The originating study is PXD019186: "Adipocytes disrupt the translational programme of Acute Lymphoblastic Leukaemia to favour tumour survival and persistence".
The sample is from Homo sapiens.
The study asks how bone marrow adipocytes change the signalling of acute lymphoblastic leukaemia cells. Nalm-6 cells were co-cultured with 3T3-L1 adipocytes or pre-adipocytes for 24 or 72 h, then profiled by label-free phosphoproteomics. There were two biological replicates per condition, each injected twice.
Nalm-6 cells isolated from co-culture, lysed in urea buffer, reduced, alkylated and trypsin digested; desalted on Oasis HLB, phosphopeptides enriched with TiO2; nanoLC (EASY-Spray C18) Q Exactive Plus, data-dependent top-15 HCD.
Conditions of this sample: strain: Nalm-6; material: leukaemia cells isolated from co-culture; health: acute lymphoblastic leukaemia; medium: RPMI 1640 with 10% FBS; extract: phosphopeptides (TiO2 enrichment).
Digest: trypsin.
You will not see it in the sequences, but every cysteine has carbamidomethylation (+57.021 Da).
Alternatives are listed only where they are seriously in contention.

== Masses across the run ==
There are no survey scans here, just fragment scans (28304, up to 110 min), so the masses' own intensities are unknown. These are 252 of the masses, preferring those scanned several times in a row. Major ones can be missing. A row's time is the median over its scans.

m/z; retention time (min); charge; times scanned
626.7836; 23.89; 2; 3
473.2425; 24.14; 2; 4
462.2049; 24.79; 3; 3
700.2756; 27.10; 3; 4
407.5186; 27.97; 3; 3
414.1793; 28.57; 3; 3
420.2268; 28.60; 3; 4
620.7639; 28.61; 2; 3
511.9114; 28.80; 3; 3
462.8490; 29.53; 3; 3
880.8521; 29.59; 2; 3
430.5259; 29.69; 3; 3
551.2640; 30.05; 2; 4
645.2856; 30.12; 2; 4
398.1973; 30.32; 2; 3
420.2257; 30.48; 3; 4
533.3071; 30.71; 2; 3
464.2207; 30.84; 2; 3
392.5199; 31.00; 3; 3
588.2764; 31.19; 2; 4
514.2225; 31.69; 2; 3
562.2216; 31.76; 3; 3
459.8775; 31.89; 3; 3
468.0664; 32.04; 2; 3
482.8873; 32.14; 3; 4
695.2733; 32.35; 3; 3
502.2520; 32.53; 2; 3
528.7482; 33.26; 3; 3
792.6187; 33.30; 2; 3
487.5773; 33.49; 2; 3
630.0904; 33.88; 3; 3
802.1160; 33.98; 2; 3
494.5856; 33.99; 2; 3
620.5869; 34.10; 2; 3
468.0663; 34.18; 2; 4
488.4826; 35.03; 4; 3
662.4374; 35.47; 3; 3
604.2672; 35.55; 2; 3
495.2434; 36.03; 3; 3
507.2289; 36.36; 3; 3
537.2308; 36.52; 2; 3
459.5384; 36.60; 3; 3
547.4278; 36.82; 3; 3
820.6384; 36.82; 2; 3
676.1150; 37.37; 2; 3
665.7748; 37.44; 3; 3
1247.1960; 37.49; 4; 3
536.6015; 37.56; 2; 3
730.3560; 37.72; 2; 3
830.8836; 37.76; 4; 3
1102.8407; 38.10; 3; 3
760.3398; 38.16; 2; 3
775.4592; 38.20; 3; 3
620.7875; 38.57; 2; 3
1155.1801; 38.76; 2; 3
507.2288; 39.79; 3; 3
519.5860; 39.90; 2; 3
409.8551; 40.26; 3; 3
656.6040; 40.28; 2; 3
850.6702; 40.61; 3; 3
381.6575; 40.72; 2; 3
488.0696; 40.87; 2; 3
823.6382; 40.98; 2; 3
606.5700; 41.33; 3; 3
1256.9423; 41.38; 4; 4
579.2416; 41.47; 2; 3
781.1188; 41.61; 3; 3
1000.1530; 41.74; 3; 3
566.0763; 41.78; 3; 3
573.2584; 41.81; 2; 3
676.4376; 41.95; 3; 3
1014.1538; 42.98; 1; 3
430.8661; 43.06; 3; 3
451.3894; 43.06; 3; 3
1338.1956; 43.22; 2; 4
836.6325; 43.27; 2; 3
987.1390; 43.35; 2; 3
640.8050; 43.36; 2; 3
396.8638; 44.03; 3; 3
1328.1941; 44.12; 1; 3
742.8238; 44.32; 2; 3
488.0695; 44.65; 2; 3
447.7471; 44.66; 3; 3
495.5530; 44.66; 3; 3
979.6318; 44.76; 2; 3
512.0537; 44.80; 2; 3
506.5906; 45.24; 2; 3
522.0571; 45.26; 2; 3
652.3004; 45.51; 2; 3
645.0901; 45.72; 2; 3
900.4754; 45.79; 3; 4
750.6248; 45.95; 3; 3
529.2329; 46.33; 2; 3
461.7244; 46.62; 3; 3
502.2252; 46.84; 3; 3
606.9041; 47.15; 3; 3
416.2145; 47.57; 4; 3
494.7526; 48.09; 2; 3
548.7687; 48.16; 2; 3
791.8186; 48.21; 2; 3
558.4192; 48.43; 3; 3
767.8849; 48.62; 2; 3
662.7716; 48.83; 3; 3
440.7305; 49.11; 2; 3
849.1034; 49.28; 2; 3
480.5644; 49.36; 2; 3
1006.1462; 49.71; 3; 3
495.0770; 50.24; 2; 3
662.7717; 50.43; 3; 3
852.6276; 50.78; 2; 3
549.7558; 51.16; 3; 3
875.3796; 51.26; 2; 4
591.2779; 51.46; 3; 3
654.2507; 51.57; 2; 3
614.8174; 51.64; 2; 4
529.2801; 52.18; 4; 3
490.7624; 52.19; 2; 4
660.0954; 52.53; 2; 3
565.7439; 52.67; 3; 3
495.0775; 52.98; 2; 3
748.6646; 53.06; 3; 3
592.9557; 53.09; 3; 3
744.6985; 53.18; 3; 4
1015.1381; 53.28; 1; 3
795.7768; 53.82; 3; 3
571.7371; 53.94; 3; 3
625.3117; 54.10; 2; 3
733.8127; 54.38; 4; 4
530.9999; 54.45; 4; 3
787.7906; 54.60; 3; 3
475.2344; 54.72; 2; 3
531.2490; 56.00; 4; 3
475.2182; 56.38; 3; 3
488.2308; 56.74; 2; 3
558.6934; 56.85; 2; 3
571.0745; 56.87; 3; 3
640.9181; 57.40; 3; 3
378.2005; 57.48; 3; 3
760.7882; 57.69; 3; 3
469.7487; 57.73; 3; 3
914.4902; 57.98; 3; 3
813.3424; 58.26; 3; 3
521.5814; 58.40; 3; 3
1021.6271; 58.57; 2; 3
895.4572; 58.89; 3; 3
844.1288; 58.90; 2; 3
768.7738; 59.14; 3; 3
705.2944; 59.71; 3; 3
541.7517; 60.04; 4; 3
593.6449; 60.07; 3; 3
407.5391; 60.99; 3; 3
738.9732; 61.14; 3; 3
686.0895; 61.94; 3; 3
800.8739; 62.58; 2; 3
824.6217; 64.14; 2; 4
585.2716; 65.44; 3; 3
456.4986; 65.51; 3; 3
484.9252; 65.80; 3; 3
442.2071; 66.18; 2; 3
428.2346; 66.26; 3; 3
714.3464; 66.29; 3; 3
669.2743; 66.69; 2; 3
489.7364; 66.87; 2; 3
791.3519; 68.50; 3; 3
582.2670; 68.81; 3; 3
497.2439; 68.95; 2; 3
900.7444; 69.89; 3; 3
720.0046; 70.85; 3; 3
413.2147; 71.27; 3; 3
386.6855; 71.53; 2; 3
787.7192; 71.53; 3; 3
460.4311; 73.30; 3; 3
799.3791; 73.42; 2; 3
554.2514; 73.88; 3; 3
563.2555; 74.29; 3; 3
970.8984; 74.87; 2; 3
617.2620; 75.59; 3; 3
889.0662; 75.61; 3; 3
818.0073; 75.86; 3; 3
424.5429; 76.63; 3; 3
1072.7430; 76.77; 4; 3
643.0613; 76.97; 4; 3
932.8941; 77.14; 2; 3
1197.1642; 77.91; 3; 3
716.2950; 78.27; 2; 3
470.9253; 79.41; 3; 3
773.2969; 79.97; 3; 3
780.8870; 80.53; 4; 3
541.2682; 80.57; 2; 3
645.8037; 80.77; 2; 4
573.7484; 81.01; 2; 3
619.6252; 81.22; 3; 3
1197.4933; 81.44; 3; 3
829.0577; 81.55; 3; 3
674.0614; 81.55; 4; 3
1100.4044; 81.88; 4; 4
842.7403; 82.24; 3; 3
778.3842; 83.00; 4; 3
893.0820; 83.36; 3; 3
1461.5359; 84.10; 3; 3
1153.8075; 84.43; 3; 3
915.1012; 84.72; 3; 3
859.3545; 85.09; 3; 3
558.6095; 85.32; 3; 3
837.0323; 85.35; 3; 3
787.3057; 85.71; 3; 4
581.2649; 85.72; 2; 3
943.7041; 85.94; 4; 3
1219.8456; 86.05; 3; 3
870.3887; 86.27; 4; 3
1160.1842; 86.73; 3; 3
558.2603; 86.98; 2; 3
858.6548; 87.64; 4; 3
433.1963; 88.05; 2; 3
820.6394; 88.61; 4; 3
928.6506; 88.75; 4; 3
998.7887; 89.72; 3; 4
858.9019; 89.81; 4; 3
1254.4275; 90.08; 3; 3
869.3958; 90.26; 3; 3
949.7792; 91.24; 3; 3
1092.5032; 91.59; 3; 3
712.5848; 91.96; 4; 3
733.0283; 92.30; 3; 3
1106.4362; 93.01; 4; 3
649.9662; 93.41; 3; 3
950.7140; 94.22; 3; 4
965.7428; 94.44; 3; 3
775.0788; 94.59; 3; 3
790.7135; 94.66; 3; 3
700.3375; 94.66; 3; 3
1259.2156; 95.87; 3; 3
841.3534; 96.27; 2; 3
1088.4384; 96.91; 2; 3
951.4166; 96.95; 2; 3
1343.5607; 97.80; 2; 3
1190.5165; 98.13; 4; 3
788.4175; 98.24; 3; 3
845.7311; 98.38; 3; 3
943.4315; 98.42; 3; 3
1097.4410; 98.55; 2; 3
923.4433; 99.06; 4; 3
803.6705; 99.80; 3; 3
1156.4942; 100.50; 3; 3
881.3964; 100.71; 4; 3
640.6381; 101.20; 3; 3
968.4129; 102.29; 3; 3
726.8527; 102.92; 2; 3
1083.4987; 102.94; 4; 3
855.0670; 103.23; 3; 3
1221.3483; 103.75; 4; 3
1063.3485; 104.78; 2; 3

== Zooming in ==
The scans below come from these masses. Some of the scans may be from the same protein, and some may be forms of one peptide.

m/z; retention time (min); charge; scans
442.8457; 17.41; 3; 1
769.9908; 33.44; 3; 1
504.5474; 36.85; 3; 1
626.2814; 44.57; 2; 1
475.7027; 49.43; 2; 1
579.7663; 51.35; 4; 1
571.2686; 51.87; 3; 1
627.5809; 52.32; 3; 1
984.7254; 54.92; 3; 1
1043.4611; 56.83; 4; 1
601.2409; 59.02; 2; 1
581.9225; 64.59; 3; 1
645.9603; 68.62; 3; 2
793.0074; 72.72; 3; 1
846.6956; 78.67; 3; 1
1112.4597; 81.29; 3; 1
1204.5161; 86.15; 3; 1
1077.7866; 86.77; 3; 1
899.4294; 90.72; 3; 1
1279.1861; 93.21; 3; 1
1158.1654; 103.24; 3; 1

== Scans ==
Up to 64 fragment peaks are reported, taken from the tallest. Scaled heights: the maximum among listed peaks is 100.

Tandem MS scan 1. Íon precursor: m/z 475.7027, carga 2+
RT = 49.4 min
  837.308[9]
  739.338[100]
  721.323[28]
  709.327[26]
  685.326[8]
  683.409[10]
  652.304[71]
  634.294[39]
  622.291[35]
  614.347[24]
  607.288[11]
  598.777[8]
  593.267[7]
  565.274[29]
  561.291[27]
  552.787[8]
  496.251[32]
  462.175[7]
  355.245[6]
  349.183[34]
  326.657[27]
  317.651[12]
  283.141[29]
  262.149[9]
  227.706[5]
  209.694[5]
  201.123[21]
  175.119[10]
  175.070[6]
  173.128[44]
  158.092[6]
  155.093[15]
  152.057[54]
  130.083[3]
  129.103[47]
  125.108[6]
Top candidate: LSSS(+79.97)FSSR [fairly confident, 95%]
From: Bromodomain adjacent to zinc finger domain protein 1A (BAZ1A, Q9NRL2)
Assignments: y1-NH3 (158.09) | a2 (173.13) | internal SS (175.07) | y1 (175.12) | b2 (201.12) | y2 (262.15) | y5-H3PO4²⁺ (283.14) | y6-H3PO4²⁺ (326.66) | y3 (349.18) | y4 (496.25) | y5-H3PO4 (565.27) | y6-H3PO4 (652.30) | y7-H3PO4 (739.34) | y7 (837.31)

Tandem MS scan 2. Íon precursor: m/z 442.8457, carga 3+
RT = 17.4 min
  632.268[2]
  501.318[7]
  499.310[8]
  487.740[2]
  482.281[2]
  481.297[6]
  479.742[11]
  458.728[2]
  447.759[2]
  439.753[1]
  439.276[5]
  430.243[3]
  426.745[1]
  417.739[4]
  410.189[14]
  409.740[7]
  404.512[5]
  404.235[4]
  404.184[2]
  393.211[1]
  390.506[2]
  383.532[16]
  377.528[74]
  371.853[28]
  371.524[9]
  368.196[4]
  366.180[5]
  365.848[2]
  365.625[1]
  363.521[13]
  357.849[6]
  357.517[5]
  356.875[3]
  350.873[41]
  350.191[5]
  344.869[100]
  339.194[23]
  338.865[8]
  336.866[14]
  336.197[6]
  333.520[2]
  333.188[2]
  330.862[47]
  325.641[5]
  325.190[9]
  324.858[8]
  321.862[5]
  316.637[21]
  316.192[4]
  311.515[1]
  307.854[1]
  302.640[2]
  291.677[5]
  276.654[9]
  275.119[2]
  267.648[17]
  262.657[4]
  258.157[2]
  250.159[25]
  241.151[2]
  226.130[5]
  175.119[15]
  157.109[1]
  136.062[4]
Top candidate: no reliable match

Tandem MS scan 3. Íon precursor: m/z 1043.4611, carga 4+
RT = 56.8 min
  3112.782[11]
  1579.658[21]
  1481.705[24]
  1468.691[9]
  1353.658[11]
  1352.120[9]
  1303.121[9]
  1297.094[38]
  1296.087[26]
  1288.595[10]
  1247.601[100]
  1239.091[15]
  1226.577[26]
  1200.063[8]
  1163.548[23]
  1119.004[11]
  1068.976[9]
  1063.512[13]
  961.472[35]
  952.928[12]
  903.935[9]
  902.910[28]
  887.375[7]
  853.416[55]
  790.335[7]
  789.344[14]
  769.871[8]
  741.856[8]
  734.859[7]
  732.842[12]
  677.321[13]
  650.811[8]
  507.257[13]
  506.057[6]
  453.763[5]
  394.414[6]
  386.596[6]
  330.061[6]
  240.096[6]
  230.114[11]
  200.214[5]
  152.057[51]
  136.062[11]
Top candidate: TQS(+79.97)EESRPQSLQQPATSTTETPAS(+79.97)PAHTTPQTQSTSGR [tentative, 40%]; TQSEESRPQS(+79.97)LQQPATSTTETPAS(+79.97)PAHTTPQTQSTSGR [doubtful, 20%]; TQSEES(+79.97)RPQSLQQPATSTTETPAS(+79.97)PAHTTPQTQSTSGR [doubtful, 20%]; anything else [doubtful, 20%]
From: Cyclic AMP-dependent transcription factor ATF-2 (ATF2, P15336)
Assignments (top candidate): b2 (230.11) | y5 (507.26) | y12²⁺ (650.81) | b12-H3PO4²⁺ (677.32) | y14²⁺ (734.86) | b13²⁺ (790.34) | y17-H3PO4²⁺ (853.42) | y18-H3PO4²⁺ (903.94) | y18²⁺ (952.93) | y9 (961.47) | y11 (1163.55) | y25-H3PO4²⁺ (1247.60) | y26-NH3²⁺ (1352.12) | b12-H3PO4 (1353.66) | y14 (1468.69) | b13-H3PO4 (1481.71) | b13 (1579.66)

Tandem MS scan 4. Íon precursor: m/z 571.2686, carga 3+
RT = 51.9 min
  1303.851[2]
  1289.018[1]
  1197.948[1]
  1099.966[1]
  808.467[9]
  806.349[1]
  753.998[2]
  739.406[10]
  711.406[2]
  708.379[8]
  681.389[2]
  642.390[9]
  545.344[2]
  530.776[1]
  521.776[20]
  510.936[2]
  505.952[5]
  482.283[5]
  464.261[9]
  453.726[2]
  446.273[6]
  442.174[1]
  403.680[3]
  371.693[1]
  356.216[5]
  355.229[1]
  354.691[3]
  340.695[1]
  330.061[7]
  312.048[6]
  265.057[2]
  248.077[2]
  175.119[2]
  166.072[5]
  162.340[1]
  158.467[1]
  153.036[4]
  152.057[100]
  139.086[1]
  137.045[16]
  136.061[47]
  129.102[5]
Top candidate: KRQS(+79.97)PEPS(+79.97)PVTLGR [confident, 99%]
From: Bromodomain adjacent to zinc finger domain protein 1A (BAZ1A, Q9NRL2)
Assignments: y1 (175.12) | b6-H3PO4²⁺ (354.69) | y7-H3PO4²⁺ (356.22) | b6²⁺ (403.68) | y4 (446.27) | y8²⁺ (453.73) | b4-H3PO4 (482.28) | y5 (545.34) | y6 (642.39) | b6-H3PO4 (708.38) | y7-H3PO4 (711.41) | b6 (806.35) | y8-H3PO4 (808.47)

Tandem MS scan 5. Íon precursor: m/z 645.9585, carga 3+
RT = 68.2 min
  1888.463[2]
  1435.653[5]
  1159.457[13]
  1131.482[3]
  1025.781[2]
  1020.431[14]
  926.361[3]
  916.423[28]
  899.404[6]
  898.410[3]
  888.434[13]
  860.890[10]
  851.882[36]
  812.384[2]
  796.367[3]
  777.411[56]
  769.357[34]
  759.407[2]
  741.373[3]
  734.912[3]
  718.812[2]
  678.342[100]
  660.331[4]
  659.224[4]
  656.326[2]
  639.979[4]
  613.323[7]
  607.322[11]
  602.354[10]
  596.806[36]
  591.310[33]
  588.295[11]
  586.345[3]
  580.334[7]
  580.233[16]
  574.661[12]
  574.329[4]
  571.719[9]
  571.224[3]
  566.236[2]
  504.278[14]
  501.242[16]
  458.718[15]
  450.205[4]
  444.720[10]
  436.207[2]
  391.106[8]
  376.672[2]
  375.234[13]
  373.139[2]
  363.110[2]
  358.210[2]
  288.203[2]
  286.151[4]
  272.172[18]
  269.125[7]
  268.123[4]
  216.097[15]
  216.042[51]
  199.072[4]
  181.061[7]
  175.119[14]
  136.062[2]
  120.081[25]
Top candidate: SQERPGNFY(+79.97)VSSESIR [confident, 99%]
From: Phosphoinositide 3-kinase adapter protein 1 (PIK3AP1, Q6ZUJ8)
Assignments: immonium F (120.08) | y1 (175.12) | b2-NH3 (199.07) | immonium Y(ph) (216.04) | b2 (216.10) | internal PGN (269.13) | internal ER (286.15) | y2 (288.20) | y3-NH3 (358.21) | internal FY(+79.97)-CO (363.11) | y3 (375.23) | b7-NH3²⁺ (376.67) | internal FY(+79.97) (391.11) | b8-NH3²⁺ (450.21) | b8²⁺ (458.72) | b4 (501.24) | y4 (504.28) | b9-H2O²⁺ (571.22) | b9-NH3²⁺ (571.72) | b9²⁺ (580.23) | y5 (591.31) | internal PGNFY(+79.97) (659.22) | y6-H2O (660.33) | y6 (678.34) | y7-H2O (759.41) | b7 (769.36) | y7 (777.41) | y13²⁺ (796.37) | y14-H2O²⁺ (851.88) | y14²⁺ (860.89) | a8 (888.43) | b8-H2O (898.41) | b8-NH3 (899.40) | b8 (916.42) | y8 (1020.43) | b9 (1159.46)

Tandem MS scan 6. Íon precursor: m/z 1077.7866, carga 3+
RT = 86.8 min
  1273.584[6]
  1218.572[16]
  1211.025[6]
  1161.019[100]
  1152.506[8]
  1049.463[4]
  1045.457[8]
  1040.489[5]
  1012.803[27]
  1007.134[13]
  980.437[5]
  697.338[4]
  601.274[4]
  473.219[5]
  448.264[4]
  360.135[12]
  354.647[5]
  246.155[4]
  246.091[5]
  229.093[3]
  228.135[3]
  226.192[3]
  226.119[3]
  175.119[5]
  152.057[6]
Top candidate: MNNLQLPQHEAFNDEDEDRLS(+79.97)EIS(+79.97)AR [tentative, 60%]; anything else [tentative, 40%]
From: Nuclear protein MDM1 (MDM1, Q8TC05), if the peptide is right
Assignments: y1 (175.12) | b2 (246.09) | y2 (246.16) | b3 (360.14) | b4 (473.22) | b5 (601.27) | b6-NH3 (697.34)

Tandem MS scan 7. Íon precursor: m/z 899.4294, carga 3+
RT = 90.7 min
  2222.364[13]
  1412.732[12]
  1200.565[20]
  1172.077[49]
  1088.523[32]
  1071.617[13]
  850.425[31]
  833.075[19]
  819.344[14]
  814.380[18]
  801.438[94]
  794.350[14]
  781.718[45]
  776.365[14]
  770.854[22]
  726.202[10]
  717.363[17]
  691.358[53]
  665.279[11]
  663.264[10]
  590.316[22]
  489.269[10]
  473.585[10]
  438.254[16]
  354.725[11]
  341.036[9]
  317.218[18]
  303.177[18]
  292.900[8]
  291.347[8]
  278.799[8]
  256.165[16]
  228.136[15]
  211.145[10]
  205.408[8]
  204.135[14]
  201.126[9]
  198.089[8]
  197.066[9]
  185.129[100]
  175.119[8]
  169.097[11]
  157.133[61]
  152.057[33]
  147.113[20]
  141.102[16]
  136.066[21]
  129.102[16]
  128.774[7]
Top candidate: ALAPADLMEHHSGS(+79.97)QGPLLTTGDLGK [tentative, 55%]; ALAPADLMEHHS(+79.97)GSQGPLLTTGDLGK [doubtful, 35%]
From: Mediator of RNA polymerase II transcription subunit 1 (MED1, Q15648)
Assignments (top candidate): y1-H2O (129.10) | y1 (147.11) | a2 (157.13) | b2 (185.13) | y2 (204.14) | b3 (256.17) | y3 (317.22) | y5 (489.27) | y6 (590.32) | y7 (691.36) | y23³⁺ (814.38) | y11 (1071.62) | y23-H3PO4²⁺ (1172.08) | y15-H3PO4 (1412.73)

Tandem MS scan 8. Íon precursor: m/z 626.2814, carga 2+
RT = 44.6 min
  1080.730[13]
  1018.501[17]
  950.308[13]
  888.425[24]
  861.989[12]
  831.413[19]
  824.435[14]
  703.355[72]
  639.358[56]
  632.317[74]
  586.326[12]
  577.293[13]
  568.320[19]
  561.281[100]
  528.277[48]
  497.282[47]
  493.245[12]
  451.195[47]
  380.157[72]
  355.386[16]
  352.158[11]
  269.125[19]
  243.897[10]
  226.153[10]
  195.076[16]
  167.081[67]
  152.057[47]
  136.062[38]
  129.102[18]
Top candidate: VS(+79.97)PGQAAPAM(+15.99)AR [confident, 99%]
From: Tonsoku-like protein (TONSL, Q96HA7)
Assignments: y10²⁺ (493.25) | y5-CH4SO (497.28) | y5 (561.28) | y6-CH4SO (568.32) | parent-H3PO4²⁺ (577.29) | y6 (632.32) | y7-CH4SO (639.36) | y7 (703.36) | y9-CH4SO (824.44) | y8 (831.41)

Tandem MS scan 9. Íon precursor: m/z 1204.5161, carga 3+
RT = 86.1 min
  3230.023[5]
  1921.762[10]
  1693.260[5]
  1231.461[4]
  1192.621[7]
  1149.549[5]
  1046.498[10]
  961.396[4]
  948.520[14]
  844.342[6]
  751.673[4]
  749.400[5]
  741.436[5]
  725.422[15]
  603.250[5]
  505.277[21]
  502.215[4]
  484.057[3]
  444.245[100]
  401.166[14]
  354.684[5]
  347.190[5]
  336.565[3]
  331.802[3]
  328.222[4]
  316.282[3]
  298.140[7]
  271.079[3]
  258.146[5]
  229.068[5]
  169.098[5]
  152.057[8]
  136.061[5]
Top candidate: DFCVHGGAGGGAGSSGGSSSQTPSTDPFPGS(+79.97)PAIPAEK [tentative, 60%]; anything else [tentative, 40%]
From: Integrator complex subunit 5 (INTS5, Q6P9B9), if the peptide is right
Assignments: internal PA (169.10) | y2-H2O (258.15) | internal PAE (298.14) | y3 (347.19) | internal PSTD (401.17) | y4 (444.25) | internal PGS(+79.97)PAI (603.25) | y7 (725.42) | b8 (844.34) | y10-H3PO4 (948.52) | b22²⁺ (961.40) | y10 (1046.50) | y12-H3PO4 (1192.62) | b22 (1921.76)

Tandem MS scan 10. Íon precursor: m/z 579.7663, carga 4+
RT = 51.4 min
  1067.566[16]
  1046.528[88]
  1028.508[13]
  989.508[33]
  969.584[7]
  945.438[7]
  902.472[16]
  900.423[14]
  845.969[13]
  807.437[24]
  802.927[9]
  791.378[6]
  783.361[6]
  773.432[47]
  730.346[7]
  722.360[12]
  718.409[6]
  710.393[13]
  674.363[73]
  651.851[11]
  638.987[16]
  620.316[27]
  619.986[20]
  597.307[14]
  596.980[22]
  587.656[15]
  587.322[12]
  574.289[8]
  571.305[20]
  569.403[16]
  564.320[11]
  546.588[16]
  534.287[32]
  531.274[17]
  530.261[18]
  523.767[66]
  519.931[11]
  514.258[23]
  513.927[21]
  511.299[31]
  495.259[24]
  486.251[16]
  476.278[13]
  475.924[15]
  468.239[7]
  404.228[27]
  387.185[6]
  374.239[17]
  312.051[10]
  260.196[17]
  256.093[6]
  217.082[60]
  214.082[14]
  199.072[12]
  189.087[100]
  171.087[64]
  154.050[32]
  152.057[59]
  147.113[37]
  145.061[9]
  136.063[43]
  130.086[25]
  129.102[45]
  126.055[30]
Top candidate: SESGS(+79.97)PSAGGHSKPPHS(+79.97)PLVLK [leaning, 70%]; SES(+79.97)GSPSAGGHSKPPHS(+79.97)PLVLK [doubtful, 10%]; SESGSPS(+79.97)AGGHSKPPHS(+79.97)PLVLK [doubtful, 5%]
From: Myc proto-oncogene protein (MYC, P01106)
Assignments (top candidate): y1-H2O (129.10) | y1-NH3 (130.09) | y1 (147.11) | a2 (189.09) | b2-H2O (199.07) | b2 (217.08) | y2 (260.20) | y9²⁺ (534.29) | y5 (569.40) | y17³⁺ (596.98) | y14-H3PO4²⁺ (718.41) | y15²⁺ (802.93) | y17-H3PO4²⁺ (845.97) | y9-H3PO4 (969.58) | y9 (1067.57)

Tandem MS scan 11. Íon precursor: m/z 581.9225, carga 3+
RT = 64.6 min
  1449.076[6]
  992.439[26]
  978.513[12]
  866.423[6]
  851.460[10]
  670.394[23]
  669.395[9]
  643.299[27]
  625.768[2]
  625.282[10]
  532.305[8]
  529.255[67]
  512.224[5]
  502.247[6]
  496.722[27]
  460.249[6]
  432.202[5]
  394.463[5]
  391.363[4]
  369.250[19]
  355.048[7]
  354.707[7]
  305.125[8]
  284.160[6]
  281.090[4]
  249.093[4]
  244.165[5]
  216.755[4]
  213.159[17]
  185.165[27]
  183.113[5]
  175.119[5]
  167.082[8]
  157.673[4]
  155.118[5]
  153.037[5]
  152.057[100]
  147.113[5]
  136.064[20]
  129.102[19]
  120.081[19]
Top candidate: S(+79.97)LTLDAAPDHNPPCR [confident, 98%]
From: Next to BRCA1 gene 1 protein (NBR1, Q14596)
Assignments: y1 (175.12) | b2-H3PO4 (183.11) | b2 (281.09) | b3-H3PO4 (284.16) | y3 (432.20) | y8²⁺ (496.72) | b10-H3PO4²⁺ (502.25) | y4-NH3 (512.22) | y4 (529.26) | y5 (643.30) | b9-H3PO4 (866.42) | y8 (992.44)

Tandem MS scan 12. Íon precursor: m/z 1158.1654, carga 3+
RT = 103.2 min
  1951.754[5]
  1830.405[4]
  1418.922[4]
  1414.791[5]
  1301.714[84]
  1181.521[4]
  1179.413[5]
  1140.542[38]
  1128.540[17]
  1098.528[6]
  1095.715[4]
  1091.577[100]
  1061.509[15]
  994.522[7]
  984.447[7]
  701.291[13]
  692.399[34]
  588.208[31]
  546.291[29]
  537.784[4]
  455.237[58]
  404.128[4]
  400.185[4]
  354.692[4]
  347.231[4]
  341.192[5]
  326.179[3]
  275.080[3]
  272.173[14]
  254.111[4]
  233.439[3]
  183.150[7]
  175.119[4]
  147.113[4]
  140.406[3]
Top candidate: CNPSNSS(+79.97)PSSAACAPSCAGDLPLPSNTPTFSIK [tentative, 45%]; CNPSNS(+79.97)SPSSAACAPSCAGDLPLPSNTPTFSIK [doubtful, 10%]; CNPS(+79.97)NSSPSSAACAPSCAGDLPLPSNTPTFSIK [doubtful, 10%]; CNPSNSSPSSAACAPS(+79.97)CAGDLPLPSNTPTFSIK [doubtful, 10%]; anything else [doubtful, 25%]
From: Denticleless protein homolog (DTL, Q9NZJ0), if the peptide is right
Assignments (top candidate): y1 (147.11) | b2 (275.08) | y3 (347.23) | internal PSNT (400.19) | y10²⁺ (546.29) | internal PSCAGD (588.21) | y6 (692.40) | y9 (994.52) | y10 (1091.58) | y12 (1301.71) | y13 (1414.79)

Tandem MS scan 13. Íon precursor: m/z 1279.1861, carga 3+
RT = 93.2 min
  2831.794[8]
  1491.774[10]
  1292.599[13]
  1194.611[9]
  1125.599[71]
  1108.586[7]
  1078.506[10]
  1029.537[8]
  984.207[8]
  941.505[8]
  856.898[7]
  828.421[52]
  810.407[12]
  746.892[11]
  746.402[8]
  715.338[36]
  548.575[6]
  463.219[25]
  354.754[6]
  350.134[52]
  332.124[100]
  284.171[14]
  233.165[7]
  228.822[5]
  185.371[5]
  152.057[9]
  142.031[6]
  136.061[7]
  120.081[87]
Top candidate: DSFIENS(+79.97)SSNCTSGSSKPNS(+79.97)PSIS(+79.97)PSILSNTEHK [doubtful, 20%]; DSFIENSS(+79.97)SNCTSGSSKPNS(+79.97)PSIS(+79.97)PSILSNTEHK [doubtful, 20%]; DSFIENS(+79.97)SSNCTSGSS(+79.97)KPNSPSIS(+79.97)PSILSNTEHK [doubtful, 5%]; anything else [tentative, 55%]
From: Ataxin-2 (ATXN2, Q99700), if the peptide is right
Assignments (top candidate): immonium F (120.08) | y2 (284.17) | b3-H2O (332.12) | b3 (350.13) | b4 (463.22) | y6 (715.34) | y14-H3PO4²⁺ (746.40) | y7-H2O (810.41) | y7 (828.42) | y8 (941.51) | y10 (1125.60) | y11-H3PO4 (1194.61) | y11 (1292.60) | y14-H3PO4 (1491.77)

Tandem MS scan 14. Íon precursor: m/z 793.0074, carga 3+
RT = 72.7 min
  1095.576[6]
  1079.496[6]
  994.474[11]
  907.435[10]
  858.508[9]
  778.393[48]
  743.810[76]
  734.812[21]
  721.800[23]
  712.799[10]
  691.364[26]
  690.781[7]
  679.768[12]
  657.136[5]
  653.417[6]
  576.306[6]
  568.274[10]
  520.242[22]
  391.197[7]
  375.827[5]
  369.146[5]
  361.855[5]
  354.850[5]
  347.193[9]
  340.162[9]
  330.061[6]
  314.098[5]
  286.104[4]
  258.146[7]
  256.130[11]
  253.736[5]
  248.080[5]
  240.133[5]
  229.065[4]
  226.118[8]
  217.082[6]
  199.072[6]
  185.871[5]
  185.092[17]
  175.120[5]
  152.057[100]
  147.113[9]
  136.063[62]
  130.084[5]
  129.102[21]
Top candidate: SPAYTPQNLDS(+79.97)ESESGSSIAEK [leaning, 75%]; SPAYT(+79.97)PQNLDSESESGSSIAEK [doubtful, 5%]; SPAYTPQNLDSES(+79.97)ESGSSIAEK [doubtful, 5%]
From: Mediator of RNA polymerase II transcription subunit 1 (MED1, Q15648)
Assignments (top candidate): y1-H2O (129.10) | y1-NH3 (130.08) | y1 (147.11) | b2 (185.09) | b3 (256.13) | y2-H2O (258.15) | internal PQN (340.16) | y3 (347.19) | b5 (520.24) | internal PQNLD (568.27) | y7 (691.36) | y8 (778.39) | y9 (907.44) | y10 (994.47)

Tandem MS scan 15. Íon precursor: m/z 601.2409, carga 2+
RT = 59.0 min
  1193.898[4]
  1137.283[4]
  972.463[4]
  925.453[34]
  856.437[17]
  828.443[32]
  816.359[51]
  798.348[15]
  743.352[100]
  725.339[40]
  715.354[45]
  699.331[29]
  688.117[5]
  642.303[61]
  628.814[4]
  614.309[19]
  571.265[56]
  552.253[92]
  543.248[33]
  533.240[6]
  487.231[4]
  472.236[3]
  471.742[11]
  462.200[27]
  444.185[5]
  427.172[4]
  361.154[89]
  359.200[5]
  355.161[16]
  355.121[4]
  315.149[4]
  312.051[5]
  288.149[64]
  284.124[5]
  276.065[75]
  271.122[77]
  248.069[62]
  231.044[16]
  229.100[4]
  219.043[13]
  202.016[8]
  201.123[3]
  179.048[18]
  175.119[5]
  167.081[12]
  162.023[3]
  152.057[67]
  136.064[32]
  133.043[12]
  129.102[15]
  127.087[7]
Top candidate: MRPGEATLS(+79.97)C [confident, 99%]
From: tRNA (guanine-N(7)-)-methyltransferase non-catalytic subunit WDR4 (WDR4, P57081)
Assignments: immonium C(cam) (133.04) | y1 (179.05) | y2-H3PO4 (248.07) | b2-NH3 (271.12) | internal PGE (284.12) | b2 (288.15) | internal PGEA (355.16) | y3-H3PO4 (361.15) | y4-H3PO4 (462.20) | y5-H3PO4 (533.24) | parent-H3PO4²⁺ (552.25) | b5 (571.27) | a6 (614.31) | b6 (642.30) | a7 (715.35) | b7-H2O (725.34) | b7 (743.35) | y8-H3PO4 (816.36) | a8 (828.44) | b8 (856.44) | b9-H3PO4 (925.45) | y9-H3PO4 (972.46)

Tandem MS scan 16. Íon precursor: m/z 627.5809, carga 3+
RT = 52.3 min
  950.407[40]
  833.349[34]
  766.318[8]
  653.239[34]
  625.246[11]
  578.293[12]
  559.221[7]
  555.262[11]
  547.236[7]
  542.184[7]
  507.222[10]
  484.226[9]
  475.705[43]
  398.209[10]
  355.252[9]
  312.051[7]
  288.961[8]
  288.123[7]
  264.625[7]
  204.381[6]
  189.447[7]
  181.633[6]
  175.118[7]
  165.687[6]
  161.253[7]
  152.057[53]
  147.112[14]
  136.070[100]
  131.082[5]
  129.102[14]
Top candidate: GRS(+79.97)SNAYDPSQMCAEK [tentative, 45%]; GRSS(+79.97)NAYDPSQMCAEK [tentative, 45%]
From: Bromodomain adjacent to zinc finger domain protein 1A (BAZ1A, Q9NRL2)
Assignments (top candidate): y1-H2O (129.10) | y1 (147.11) | y8²⁺ (475.71) | b5-H3PO4 (484.23) | y4 (507.22) | b6-H3PO4 (555.26) | a6 (625.25) | b6 (653.24) | y6 (766.32) | b8-H3PO4 (833.35) | y8 (950.41)

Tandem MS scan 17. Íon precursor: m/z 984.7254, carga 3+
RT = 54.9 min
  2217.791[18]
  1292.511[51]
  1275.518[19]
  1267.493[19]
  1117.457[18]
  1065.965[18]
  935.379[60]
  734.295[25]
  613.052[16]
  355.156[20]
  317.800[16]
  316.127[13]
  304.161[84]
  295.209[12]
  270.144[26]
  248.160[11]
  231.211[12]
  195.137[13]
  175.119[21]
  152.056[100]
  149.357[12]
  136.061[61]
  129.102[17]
Top candidate: SSLSNNECGSLDKTS(+79.97)PEMSNSNNDER [doubtful, 35%]; SSLSNNECGS(+79.97)LDKTSPEMSNSNNDER [doubtful, 5%]; SS(+79.97)LSNNECGSLDKTSPEMSNSNNDER [doubtful, 5%]; S(+79.97)SLSNNECGSLDKTSPEMSNSNNDER [doubtful, 5%]; anything else [tentative, 50%]
From: Telomere-associated protein RIF1 (RIF1, Q5UIP0), if the peptide is right
Assignments (top candidate): y1 (175.12) | b3-H2O (270.14) | y2 (304.16) | internal SNN (316.13) | y8 (935.38) | b23²⁺ (1267.49) | y11 (1292.51)

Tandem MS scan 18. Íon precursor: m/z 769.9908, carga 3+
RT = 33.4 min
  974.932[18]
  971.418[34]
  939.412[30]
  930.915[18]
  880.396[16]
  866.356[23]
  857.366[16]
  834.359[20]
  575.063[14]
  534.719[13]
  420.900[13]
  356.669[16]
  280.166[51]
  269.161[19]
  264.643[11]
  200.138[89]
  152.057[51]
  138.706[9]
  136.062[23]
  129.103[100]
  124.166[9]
Top candidate: AKS(+79.97)PISSGSGGSHMSGTSSSSGM(+15.99)K [tentative, 50%]; AKS(+79.97)PISSGSGGSHM(+15.99)SGTSSSSGMK [doubtful, 5%]; anything else [tentative, 45%]
From: Mediator of RNA polymerase II transcription subunit 1 (MED1, Q15648), if the peptide is right
Assignments (top candidate): y1-H2O (129.10) | b2 (200.14) | b3-H3PO4 (269.16) | y9 (857.37) | y19²⁺ (866.36) | y10-CH4SO (880.40) | y21-CH4SO²⁺ (939.41) | y21²⁺ (971.42)

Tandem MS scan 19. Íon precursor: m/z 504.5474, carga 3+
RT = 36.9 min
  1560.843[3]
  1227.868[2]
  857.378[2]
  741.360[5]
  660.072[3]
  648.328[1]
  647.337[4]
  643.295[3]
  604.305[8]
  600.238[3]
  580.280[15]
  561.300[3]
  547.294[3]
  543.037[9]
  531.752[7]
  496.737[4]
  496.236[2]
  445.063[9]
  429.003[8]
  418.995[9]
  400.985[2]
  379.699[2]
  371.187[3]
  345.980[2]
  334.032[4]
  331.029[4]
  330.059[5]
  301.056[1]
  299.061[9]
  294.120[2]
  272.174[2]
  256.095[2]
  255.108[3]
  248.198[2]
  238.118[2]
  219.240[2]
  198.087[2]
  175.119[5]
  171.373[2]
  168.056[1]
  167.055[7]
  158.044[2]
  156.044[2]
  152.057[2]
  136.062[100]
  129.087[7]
Top candidate: AGGS(+79.97)PASYHGSTSPR [confident, 99%]
From: Isoform 2 of Epsin-2 (EPN2, O95208-2) (or a close relative)
Assignments: y1 (175.12) | b4-H3PO4 (255.11) | y2 (272.17) | y7²⁺ (371.19) | y9²⁺ (496.24) | y10²⁺ (531.75) | y11²⁺ (580.28) | y6 (604.31) | y13-H3PO4²⁺ (643.30) | y7 (741.36)

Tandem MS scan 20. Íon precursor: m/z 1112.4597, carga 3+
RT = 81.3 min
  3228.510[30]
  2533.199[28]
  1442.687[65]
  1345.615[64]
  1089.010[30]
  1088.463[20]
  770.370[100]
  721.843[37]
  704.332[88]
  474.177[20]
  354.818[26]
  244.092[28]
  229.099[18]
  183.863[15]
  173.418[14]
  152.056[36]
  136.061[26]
Top candidate: TEQDPNCSEPDAEGVS(+79.97)PPPVESQTPMDVDK [tentative, 50%]; TEQDPNCS(+79.97)EPDAEGVSPPPVESQTPMDVDK [doubtful, 5%]; anything else [tentative, 45%]
From: Homeobox protein PKNOX1 (PKNOX1, P55347), if the peptide is right
Assignments (top candidate): internal PM (229.10) | internal QD (244.09) | b4 (474.18) | y6 (704.33) | y13²⁺ (721.84) | y14²⁺ (770.37) | y21-H3PO4²⁺ (1089.01) | y12 (1345.62) | y13 (1442.69)

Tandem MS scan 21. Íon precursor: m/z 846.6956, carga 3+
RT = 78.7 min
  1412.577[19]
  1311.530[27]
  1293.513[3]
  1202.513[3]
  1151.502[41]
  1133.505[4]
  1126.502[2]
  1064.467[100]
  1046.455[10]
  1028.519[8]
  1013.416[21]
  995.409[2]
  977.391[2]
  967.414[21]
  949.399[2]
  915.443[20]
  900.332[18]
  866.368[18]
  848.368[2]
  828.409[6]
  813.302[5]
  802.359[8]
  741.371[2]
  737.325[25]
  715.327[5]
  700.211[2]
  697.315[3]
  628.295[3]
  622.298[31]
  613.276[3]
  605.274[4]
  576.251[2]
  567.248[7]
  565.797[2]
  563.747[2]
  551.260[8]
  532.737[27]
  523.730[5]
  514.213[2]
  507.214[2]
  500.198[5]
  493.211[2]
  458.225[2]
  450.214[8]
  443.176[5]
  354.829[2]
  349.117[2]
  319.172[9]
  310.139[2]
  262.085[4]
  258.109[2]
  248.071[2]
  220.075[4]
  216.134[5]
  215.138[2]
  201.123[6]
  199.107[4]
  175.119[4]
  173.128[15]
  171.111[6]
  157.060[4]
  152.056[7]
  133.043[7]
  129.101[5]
Top candidate: SLSKS(+79.97)DSDLLTCSPTEDATMGSR [tentative, 45%]; SLS(+79.97)KSDSDLLTCSPTEDATMGSR [doubtful, 30%]; SLSKSDS(+79.97)DLLTCSPTEDATMGSR [doubtful, 20%]
From: Ankyrin repeat and SAM domain-containing protein 1A (ANKS1A, Q92625)
Assignments (top candidate): immonium C(cam) (133.04) | internal PT-CO (171.11) | a2 (173.13) | y1 (175.12) | internal PT (199.11) | b2 (201.12) | internal LT (215.14) | internal SK (216.13) | internal CS-CO (220.08) | internal CS (248.07) | internal TC (262.09) | y3 (319.17) | internal TCS (349.12) | internal PTED (443.18) | y4 (450.21) | b9-H3PO4²⁺ (458.23) | b9²⁺ (507.21) | internal PTEDA (514.21) | y10-H2O²⁺ (523.73) | y10²⁺ (532.74) | y5 (551.26) | y11-H2O²⁺ (567.25) | y11²⁺ (576.25) | y6-NH3 (605.27) | y6 (622.30) | y7 (737.33) | b8-H3PO4 (802.36) | y8 (866.37) | b8 (900.33) | b9-H3PO4 (915.44) | y9-H2O (949.40) | y9 (967.41) | b9-H2O (995.41) | b9 (1013.42) | b10-H3PO4 (1028.52) | y10-H2O (1046.46) | y10 (1064.47) | b10 (1126.50) | y11 (1151.50) | y12-H2O (1293.51) | y12 (1311.53) | y13 (1412.58)

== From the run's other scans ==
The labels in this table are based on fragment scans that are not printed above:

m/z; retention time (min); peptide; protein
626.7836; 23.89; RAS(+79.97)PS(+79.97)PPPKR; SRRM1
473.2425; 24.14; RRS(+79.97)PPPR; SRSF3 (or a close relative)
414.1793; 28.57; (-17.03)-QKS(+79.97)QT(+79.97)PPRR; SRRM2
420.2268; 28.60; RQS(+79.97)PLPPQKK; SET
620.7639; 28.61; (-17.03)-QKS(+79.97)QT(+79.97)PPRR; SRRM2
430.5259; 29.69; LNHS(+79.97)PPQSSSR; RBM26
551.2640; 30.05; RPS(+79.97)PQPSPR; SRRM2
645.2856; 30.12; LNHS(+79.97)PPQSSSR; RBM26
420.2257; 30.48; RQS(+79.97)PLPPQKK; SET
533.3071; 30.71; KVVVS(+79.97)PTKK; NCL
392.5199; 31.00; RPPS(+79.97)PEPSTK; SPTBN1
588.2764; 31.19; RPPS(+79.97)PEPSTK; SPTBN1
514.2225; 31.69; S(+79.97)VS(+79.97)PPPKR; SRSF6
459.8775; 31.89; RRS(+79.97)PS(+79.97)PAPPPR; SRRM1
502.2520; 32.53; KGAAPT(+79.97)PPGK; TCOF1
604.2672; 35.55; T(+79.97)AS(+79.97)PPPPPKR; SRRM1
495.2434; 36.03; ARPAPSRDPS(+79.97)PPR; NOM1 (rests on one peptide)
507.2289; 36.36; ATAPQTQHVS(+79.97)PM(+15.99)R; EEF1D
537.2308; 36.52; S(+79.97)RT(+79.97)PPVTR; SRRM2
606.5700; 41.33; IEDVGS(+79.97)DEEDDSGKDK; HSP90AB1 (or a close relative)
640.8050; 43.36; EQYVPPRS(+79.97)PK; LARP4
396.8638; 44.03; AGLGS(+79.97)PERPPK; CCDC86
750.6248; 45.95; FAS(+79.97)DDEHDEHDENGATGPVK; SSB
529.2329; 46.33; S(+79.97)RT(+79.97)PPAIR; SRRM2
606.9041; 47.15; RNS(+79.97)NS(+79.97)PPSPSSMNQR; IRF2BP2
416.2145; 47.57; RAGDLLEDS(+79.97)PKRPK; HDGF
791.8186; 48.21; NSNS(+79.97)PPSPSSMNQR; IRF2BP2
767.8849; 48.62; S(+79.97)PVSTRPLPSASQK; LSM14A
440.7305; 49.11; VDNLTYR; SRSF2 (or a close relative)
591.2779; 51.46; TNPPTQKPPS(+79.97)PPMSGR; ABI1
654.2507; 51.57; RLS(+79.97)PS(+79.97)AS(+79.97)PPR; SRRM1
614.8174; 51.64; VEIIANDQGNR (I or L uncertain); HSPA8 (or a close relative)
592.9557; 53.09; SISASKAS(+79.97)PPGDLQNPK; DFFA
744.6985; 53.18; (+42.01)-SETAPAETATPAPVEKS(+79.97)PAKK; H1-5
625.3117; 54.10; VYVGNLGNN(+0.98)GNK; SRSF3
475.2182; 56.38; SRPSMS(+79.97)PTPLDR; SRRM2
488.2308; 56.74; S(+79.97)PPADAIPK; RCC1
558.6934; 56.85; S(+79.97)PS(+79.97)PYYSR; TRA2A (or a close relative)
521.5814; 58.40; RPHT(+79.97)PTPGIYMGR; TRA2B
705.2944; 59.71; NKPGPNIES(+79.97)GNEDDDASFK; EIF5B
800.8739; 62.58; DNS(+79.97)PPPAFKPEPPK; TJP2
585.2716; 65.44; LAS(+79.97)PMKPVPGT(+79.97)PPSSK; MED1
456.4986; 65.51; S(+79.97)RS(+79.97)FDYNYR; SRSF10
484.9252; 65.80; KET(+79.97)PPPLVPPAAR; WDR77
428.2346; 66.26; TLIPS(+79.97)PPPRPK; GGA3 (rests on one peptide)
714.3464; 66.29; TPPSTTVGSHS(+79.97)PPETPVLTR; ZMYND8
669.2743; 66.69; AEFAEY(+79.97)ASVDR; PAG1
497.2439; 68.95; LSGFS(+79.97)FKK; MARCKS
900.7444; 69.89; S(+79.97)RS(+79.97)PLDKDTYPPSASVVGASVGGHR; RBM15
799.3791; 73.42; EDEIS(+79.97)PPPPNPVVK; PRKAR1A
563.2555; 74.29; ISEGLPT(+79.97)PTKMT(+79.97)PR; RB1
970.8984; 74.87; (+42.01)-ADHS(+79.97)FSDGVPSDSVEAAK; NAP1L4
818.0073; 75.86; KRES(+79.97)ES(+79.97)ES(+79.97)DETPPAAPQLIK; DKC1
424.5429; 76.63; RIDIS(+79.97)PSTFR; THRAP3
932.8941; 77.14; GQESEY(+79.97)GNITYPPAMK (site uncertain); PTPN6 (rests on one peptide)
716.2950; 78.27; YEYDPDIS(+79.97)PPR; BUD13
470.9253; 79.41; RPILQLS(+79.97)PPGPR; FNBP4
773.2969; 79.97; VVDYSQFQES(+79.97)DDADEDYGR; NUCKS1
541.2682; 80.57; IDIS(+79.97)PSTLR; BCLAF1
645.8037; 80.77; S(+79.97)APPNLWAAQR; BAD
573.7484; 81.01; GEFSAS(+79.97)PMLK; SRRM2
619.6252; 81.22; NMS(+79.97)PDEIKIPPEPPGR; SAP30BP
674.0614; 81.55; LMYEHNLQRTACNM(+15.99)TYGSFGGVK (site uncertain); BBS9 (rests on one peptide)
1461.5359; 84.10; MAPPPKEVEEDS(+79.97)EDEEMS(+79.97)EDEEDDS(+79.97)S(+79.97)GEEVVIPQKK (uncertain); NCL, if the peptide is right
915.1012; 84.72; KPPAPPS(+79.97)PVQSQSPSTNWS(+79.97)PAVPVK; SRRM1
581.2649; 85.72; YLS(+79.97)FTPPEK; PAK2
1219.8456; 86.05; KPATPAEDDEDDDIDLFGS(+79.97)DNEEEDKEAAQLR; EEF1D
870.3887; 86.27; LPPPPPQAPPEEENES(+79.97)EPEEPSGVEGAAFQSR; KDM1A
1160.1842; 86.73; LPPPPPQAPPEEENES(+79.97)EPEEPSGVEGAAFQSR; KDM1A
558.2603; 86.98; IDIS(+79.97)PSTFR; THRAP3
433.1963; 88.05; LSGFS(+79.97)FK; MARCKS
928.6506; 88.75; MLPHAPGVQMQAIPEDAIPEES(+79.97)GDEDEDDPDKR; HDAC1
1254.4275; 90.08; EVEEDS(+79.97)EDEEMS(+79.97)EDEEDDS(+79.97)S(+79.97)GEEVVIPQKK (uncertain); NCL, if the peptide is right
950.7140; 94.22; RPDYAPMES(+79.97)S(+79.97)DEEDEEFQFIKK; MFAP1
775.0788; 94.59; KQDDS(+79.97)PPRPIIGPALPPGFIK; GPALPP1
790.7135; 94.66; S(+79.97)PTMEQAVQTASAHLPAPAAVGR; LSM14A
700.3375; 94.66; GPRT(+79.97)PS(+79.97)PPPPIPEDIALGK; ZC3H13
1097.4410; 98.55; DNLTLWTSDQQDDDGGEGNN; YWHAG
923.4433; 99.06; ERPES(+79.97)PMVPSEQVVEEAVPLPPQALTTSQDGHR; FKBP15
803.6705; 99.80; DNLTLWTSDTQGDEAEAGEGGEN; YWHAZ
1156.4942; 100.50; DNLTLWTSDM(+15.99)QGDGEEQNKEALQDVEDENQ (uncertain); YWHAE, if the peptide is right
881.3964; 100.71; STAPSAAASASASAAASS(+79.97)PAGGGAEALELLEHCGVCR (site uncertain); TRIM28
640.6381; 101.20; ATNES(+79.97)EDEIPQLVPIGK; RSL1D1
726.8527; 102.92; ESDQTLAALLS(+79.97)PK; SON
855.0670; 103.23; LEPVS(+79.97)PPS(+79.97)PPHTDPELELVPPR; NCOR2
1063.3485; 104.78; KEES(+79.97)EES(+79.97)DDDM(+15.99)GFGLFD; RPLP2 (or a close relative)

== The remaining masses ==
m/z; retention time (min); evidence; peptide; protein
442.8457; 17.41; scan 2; no label; -
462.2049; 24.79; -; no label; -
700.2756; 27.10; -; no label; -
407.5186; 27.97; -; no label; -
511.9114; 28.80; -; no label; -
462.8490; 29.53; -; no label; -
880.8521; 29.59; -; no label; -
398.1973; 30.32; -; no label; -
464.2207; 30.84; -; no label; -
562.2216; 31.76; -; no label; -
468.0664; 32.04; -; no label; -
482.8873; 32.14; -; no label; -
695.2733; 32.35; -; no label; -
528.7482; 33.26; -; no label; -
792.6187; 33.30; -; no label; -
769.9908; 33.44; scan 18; AKS(+79.97)PISSGSGGSHMSGTSSSSGM(+15.99)K (uncertain); MED1, if the peptide is right
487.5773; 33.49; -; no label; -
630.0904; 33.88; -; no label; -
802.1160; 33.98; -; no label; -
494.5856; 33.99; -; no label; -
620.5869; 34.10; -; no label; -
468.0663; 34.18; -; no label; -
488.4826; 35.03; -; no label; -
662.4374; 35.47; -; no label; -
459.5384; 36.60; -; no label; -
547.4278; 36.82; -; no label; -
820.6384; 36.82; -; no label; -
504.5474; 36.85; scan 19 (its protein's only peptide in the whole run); AGGS(+79.97)PASYHGSTSPR; EPN2 (or a close relative) (rests on one peptide)
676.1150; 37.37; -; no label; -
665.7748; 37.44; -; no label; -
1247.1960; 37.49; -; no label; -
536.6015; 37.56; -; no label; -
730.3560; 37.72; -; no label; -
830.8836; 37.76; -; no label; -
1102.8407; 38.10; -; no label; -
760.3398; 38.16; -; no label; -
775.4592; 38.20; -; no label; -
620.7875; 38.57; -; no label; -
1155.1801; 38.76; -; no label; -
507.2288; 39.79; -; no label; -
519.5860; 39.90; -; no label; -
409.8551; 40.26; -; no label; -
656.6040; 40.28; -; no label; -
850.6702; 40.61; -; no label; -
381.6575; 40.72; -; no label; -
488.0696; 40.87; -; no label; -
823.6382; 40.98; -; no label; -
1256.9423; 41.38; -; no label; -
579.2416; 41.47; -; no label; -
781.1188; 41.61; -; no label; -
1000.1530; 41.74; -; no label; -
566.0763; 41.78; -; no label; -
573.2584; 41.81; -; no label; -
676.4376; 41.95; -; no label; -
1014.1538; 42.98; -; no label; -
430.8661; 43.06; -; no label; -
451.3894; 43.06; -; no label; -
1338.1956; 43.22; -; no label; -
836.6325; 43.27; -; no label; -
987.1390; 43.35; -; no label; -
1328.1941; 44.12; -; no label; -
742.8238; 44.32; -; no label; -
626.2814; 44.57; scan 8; VS(+79.97)PGQAAPAM(+15.99)AR; TONSL
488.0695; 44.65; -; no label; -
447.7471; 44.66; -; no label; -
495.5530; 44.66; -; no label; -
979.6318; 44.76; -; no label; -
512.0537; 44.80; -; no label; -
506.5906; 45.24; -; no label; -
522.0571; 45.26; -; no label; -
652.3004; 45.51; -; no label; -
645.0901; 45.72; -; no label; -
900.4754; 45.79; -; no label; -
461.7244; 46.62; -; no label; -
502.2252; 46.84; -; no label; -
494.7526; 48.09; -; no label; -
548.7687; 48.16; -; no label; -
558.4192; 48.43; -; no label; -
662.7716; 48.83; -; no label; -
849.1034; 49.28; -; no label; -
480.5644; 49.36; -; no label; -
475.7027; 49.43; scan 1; LSSS(+79.97)FSSR; BAZ1A
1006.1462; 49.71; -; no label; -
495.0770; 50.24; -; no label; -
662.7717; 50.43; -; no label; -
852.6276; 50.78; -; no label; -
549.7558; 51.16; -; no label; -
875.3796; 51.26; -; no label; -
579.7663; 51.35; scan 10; SESGS(+79.97)PSAGGHSKPPHS(+79.97)PLVLK (site uncertain); MYC
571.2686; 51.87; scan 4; KRQS(+79.97)PEPS(+79.97)PVTLGR; BAZ1A
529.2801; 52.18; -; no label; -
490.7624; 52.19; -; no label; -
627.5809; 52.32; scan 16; GRS(+79.97)SNAYDPSQMCAEK (site uncertain); BAZ1A
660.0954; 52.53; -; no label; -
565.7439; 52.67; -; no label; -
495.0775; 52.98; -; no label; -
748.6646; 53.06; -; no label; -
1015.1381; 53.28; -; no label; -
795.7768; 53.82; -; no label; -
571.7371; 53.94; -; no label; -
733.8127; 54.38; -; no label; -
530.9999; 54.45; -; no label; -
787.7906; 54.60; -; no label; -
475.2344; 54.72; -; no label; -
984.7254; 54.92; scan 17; SSLSNNECGSLDKTS(+79.97)PEMSNSNNDER (only a guess); RIF1, if the peptide is right
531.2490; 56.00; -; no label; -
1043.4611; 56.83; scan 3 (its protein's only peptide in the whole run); TQS(+79.97)EESRPQSLQQPATSTTETPAS(+79.97)PAHTTPQTQSTSGR (site uncertain); ATF2 (rests on one peptide)
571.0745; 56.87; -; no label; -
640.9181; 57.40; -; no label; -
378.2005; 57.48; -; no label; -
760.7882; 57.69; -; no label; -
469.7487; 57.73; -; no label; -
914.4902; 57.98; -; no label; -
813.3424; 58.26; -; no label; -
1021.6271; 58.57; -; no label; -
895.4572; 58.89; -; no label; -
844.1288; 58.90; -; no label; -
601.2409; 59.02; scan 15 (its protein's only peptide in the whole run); MRPGEATLS(+79.97)C; WDR4 (rests on one peptide)
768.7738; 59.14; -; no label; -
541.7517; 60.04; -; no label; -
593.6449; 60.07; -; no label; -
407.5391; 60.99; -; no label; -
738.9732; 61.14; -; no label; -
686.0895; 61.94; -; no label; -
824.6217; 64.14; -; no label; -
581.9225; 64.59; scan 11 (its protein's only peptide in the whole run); S(+79.97)LTLDAAPDHNPPCR; NBR1 (rests on one peptide)
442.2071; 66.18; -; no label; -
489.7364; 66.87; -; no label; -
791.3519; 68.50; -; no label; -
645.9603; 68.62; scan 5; SQERPGNFY(+79.97)VSSESIR; PIK3AP1
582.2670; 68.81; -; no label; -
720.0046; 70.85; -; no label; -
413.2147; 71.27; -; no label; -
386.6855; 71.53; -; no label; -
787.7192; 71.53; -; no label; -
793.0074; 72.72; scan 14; SPAYTPQNLDS(+79.97)ESESGSSIAEK (site uncertain); MED1
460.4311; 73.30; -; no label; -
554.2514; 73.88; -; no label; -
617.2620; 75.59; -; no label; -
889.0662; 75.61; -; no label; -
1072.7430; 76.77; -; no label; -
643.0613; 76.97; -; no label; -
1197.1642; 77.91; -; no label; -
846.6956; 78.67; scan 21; SLSKS(+79.97)DSDLLTCSPTEDATMGSR (site uncertain); ANKS1A
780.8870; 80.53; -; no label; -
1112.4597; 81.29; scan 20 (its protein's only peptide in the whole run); TEQDPNCSEPDAEGVS(+79.97)PPPVESQTPMDVDK (uncertain); PKNOX1, if the peptide is right (rests on one peptide)
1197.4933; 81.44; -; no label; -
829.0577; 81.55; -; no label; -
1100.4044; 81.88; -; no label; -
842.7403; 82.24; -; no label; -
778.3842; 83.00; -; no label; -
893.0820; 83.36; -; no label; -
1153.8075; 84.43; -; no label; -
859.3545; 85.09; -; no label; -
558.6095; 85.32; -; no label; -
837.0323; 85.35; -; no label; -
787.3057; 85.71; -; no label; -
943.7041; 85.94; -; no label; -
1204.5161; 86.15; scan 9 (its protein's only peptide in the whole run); DFCVHGGAGGGAGSSGGSSSQTPSTDPFPGS(+79.97)PAIPAEK (uncertain); INTS5, if the peptide is right (rests on one peptide)
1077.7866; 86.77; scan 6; MNNLQLPQHEAFNDEDEDRLS(+79.97)EIS(+79.97)AR (uncertain); MDM1, if the peptide is right
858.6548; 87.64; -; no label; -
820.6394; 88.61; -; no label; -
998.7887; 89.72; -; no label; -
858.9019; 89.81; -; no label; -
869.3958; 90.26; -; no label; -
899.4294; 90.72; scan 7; ALAPADLMEHHSGS(+79.97)QGPLLTTGDLGK (site uncertain); MED1
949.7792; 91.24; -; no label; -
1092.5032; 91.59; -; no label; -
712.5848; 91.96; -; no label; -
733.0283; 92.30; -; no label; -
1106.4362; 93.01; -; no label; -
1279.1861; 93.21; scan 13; DSFIENS(+79.97)SSNCTSGSSKPNS(+79.97)PSIS(+79.97)PSILSNTEHK (only a guess); ATXN2, if the peptide is right
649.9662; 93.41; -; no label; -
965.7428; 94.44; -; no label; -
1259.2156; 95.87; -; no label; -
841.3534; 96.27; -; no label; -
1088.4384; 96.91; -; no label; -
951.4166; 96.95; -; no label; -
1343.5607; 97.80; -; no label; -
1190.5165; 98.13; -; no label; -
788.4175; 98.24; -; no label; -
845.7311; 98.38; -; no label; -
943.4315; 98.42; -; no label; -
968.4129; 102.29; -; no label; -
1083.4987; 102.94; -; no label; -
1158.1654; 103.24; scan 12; CNPSNSS(+79.97)PSSAACAPSCAGDLPLPSNTPTFSIK (only a guess); DTL, if the peptide is right
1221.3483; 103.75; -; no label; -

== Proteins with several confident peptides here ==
- Scans 1, 4 and 16: 3 peptides of Bromodomain adjacent to zinc finger domain protein 1A (BAZ1A, Q9NRL2). These scans cover residues 958-973, 1278-1285 and 1410-1423 of its 1556 residues.
- Scans 7 and 14: 2 peptides of Mediator of RNA polymerase II transcription subunit 1 (MED1, Q15648). These scans cover residues 940-965 and 1453-1474 of its 1581 residues. Scan 18 may belong here too.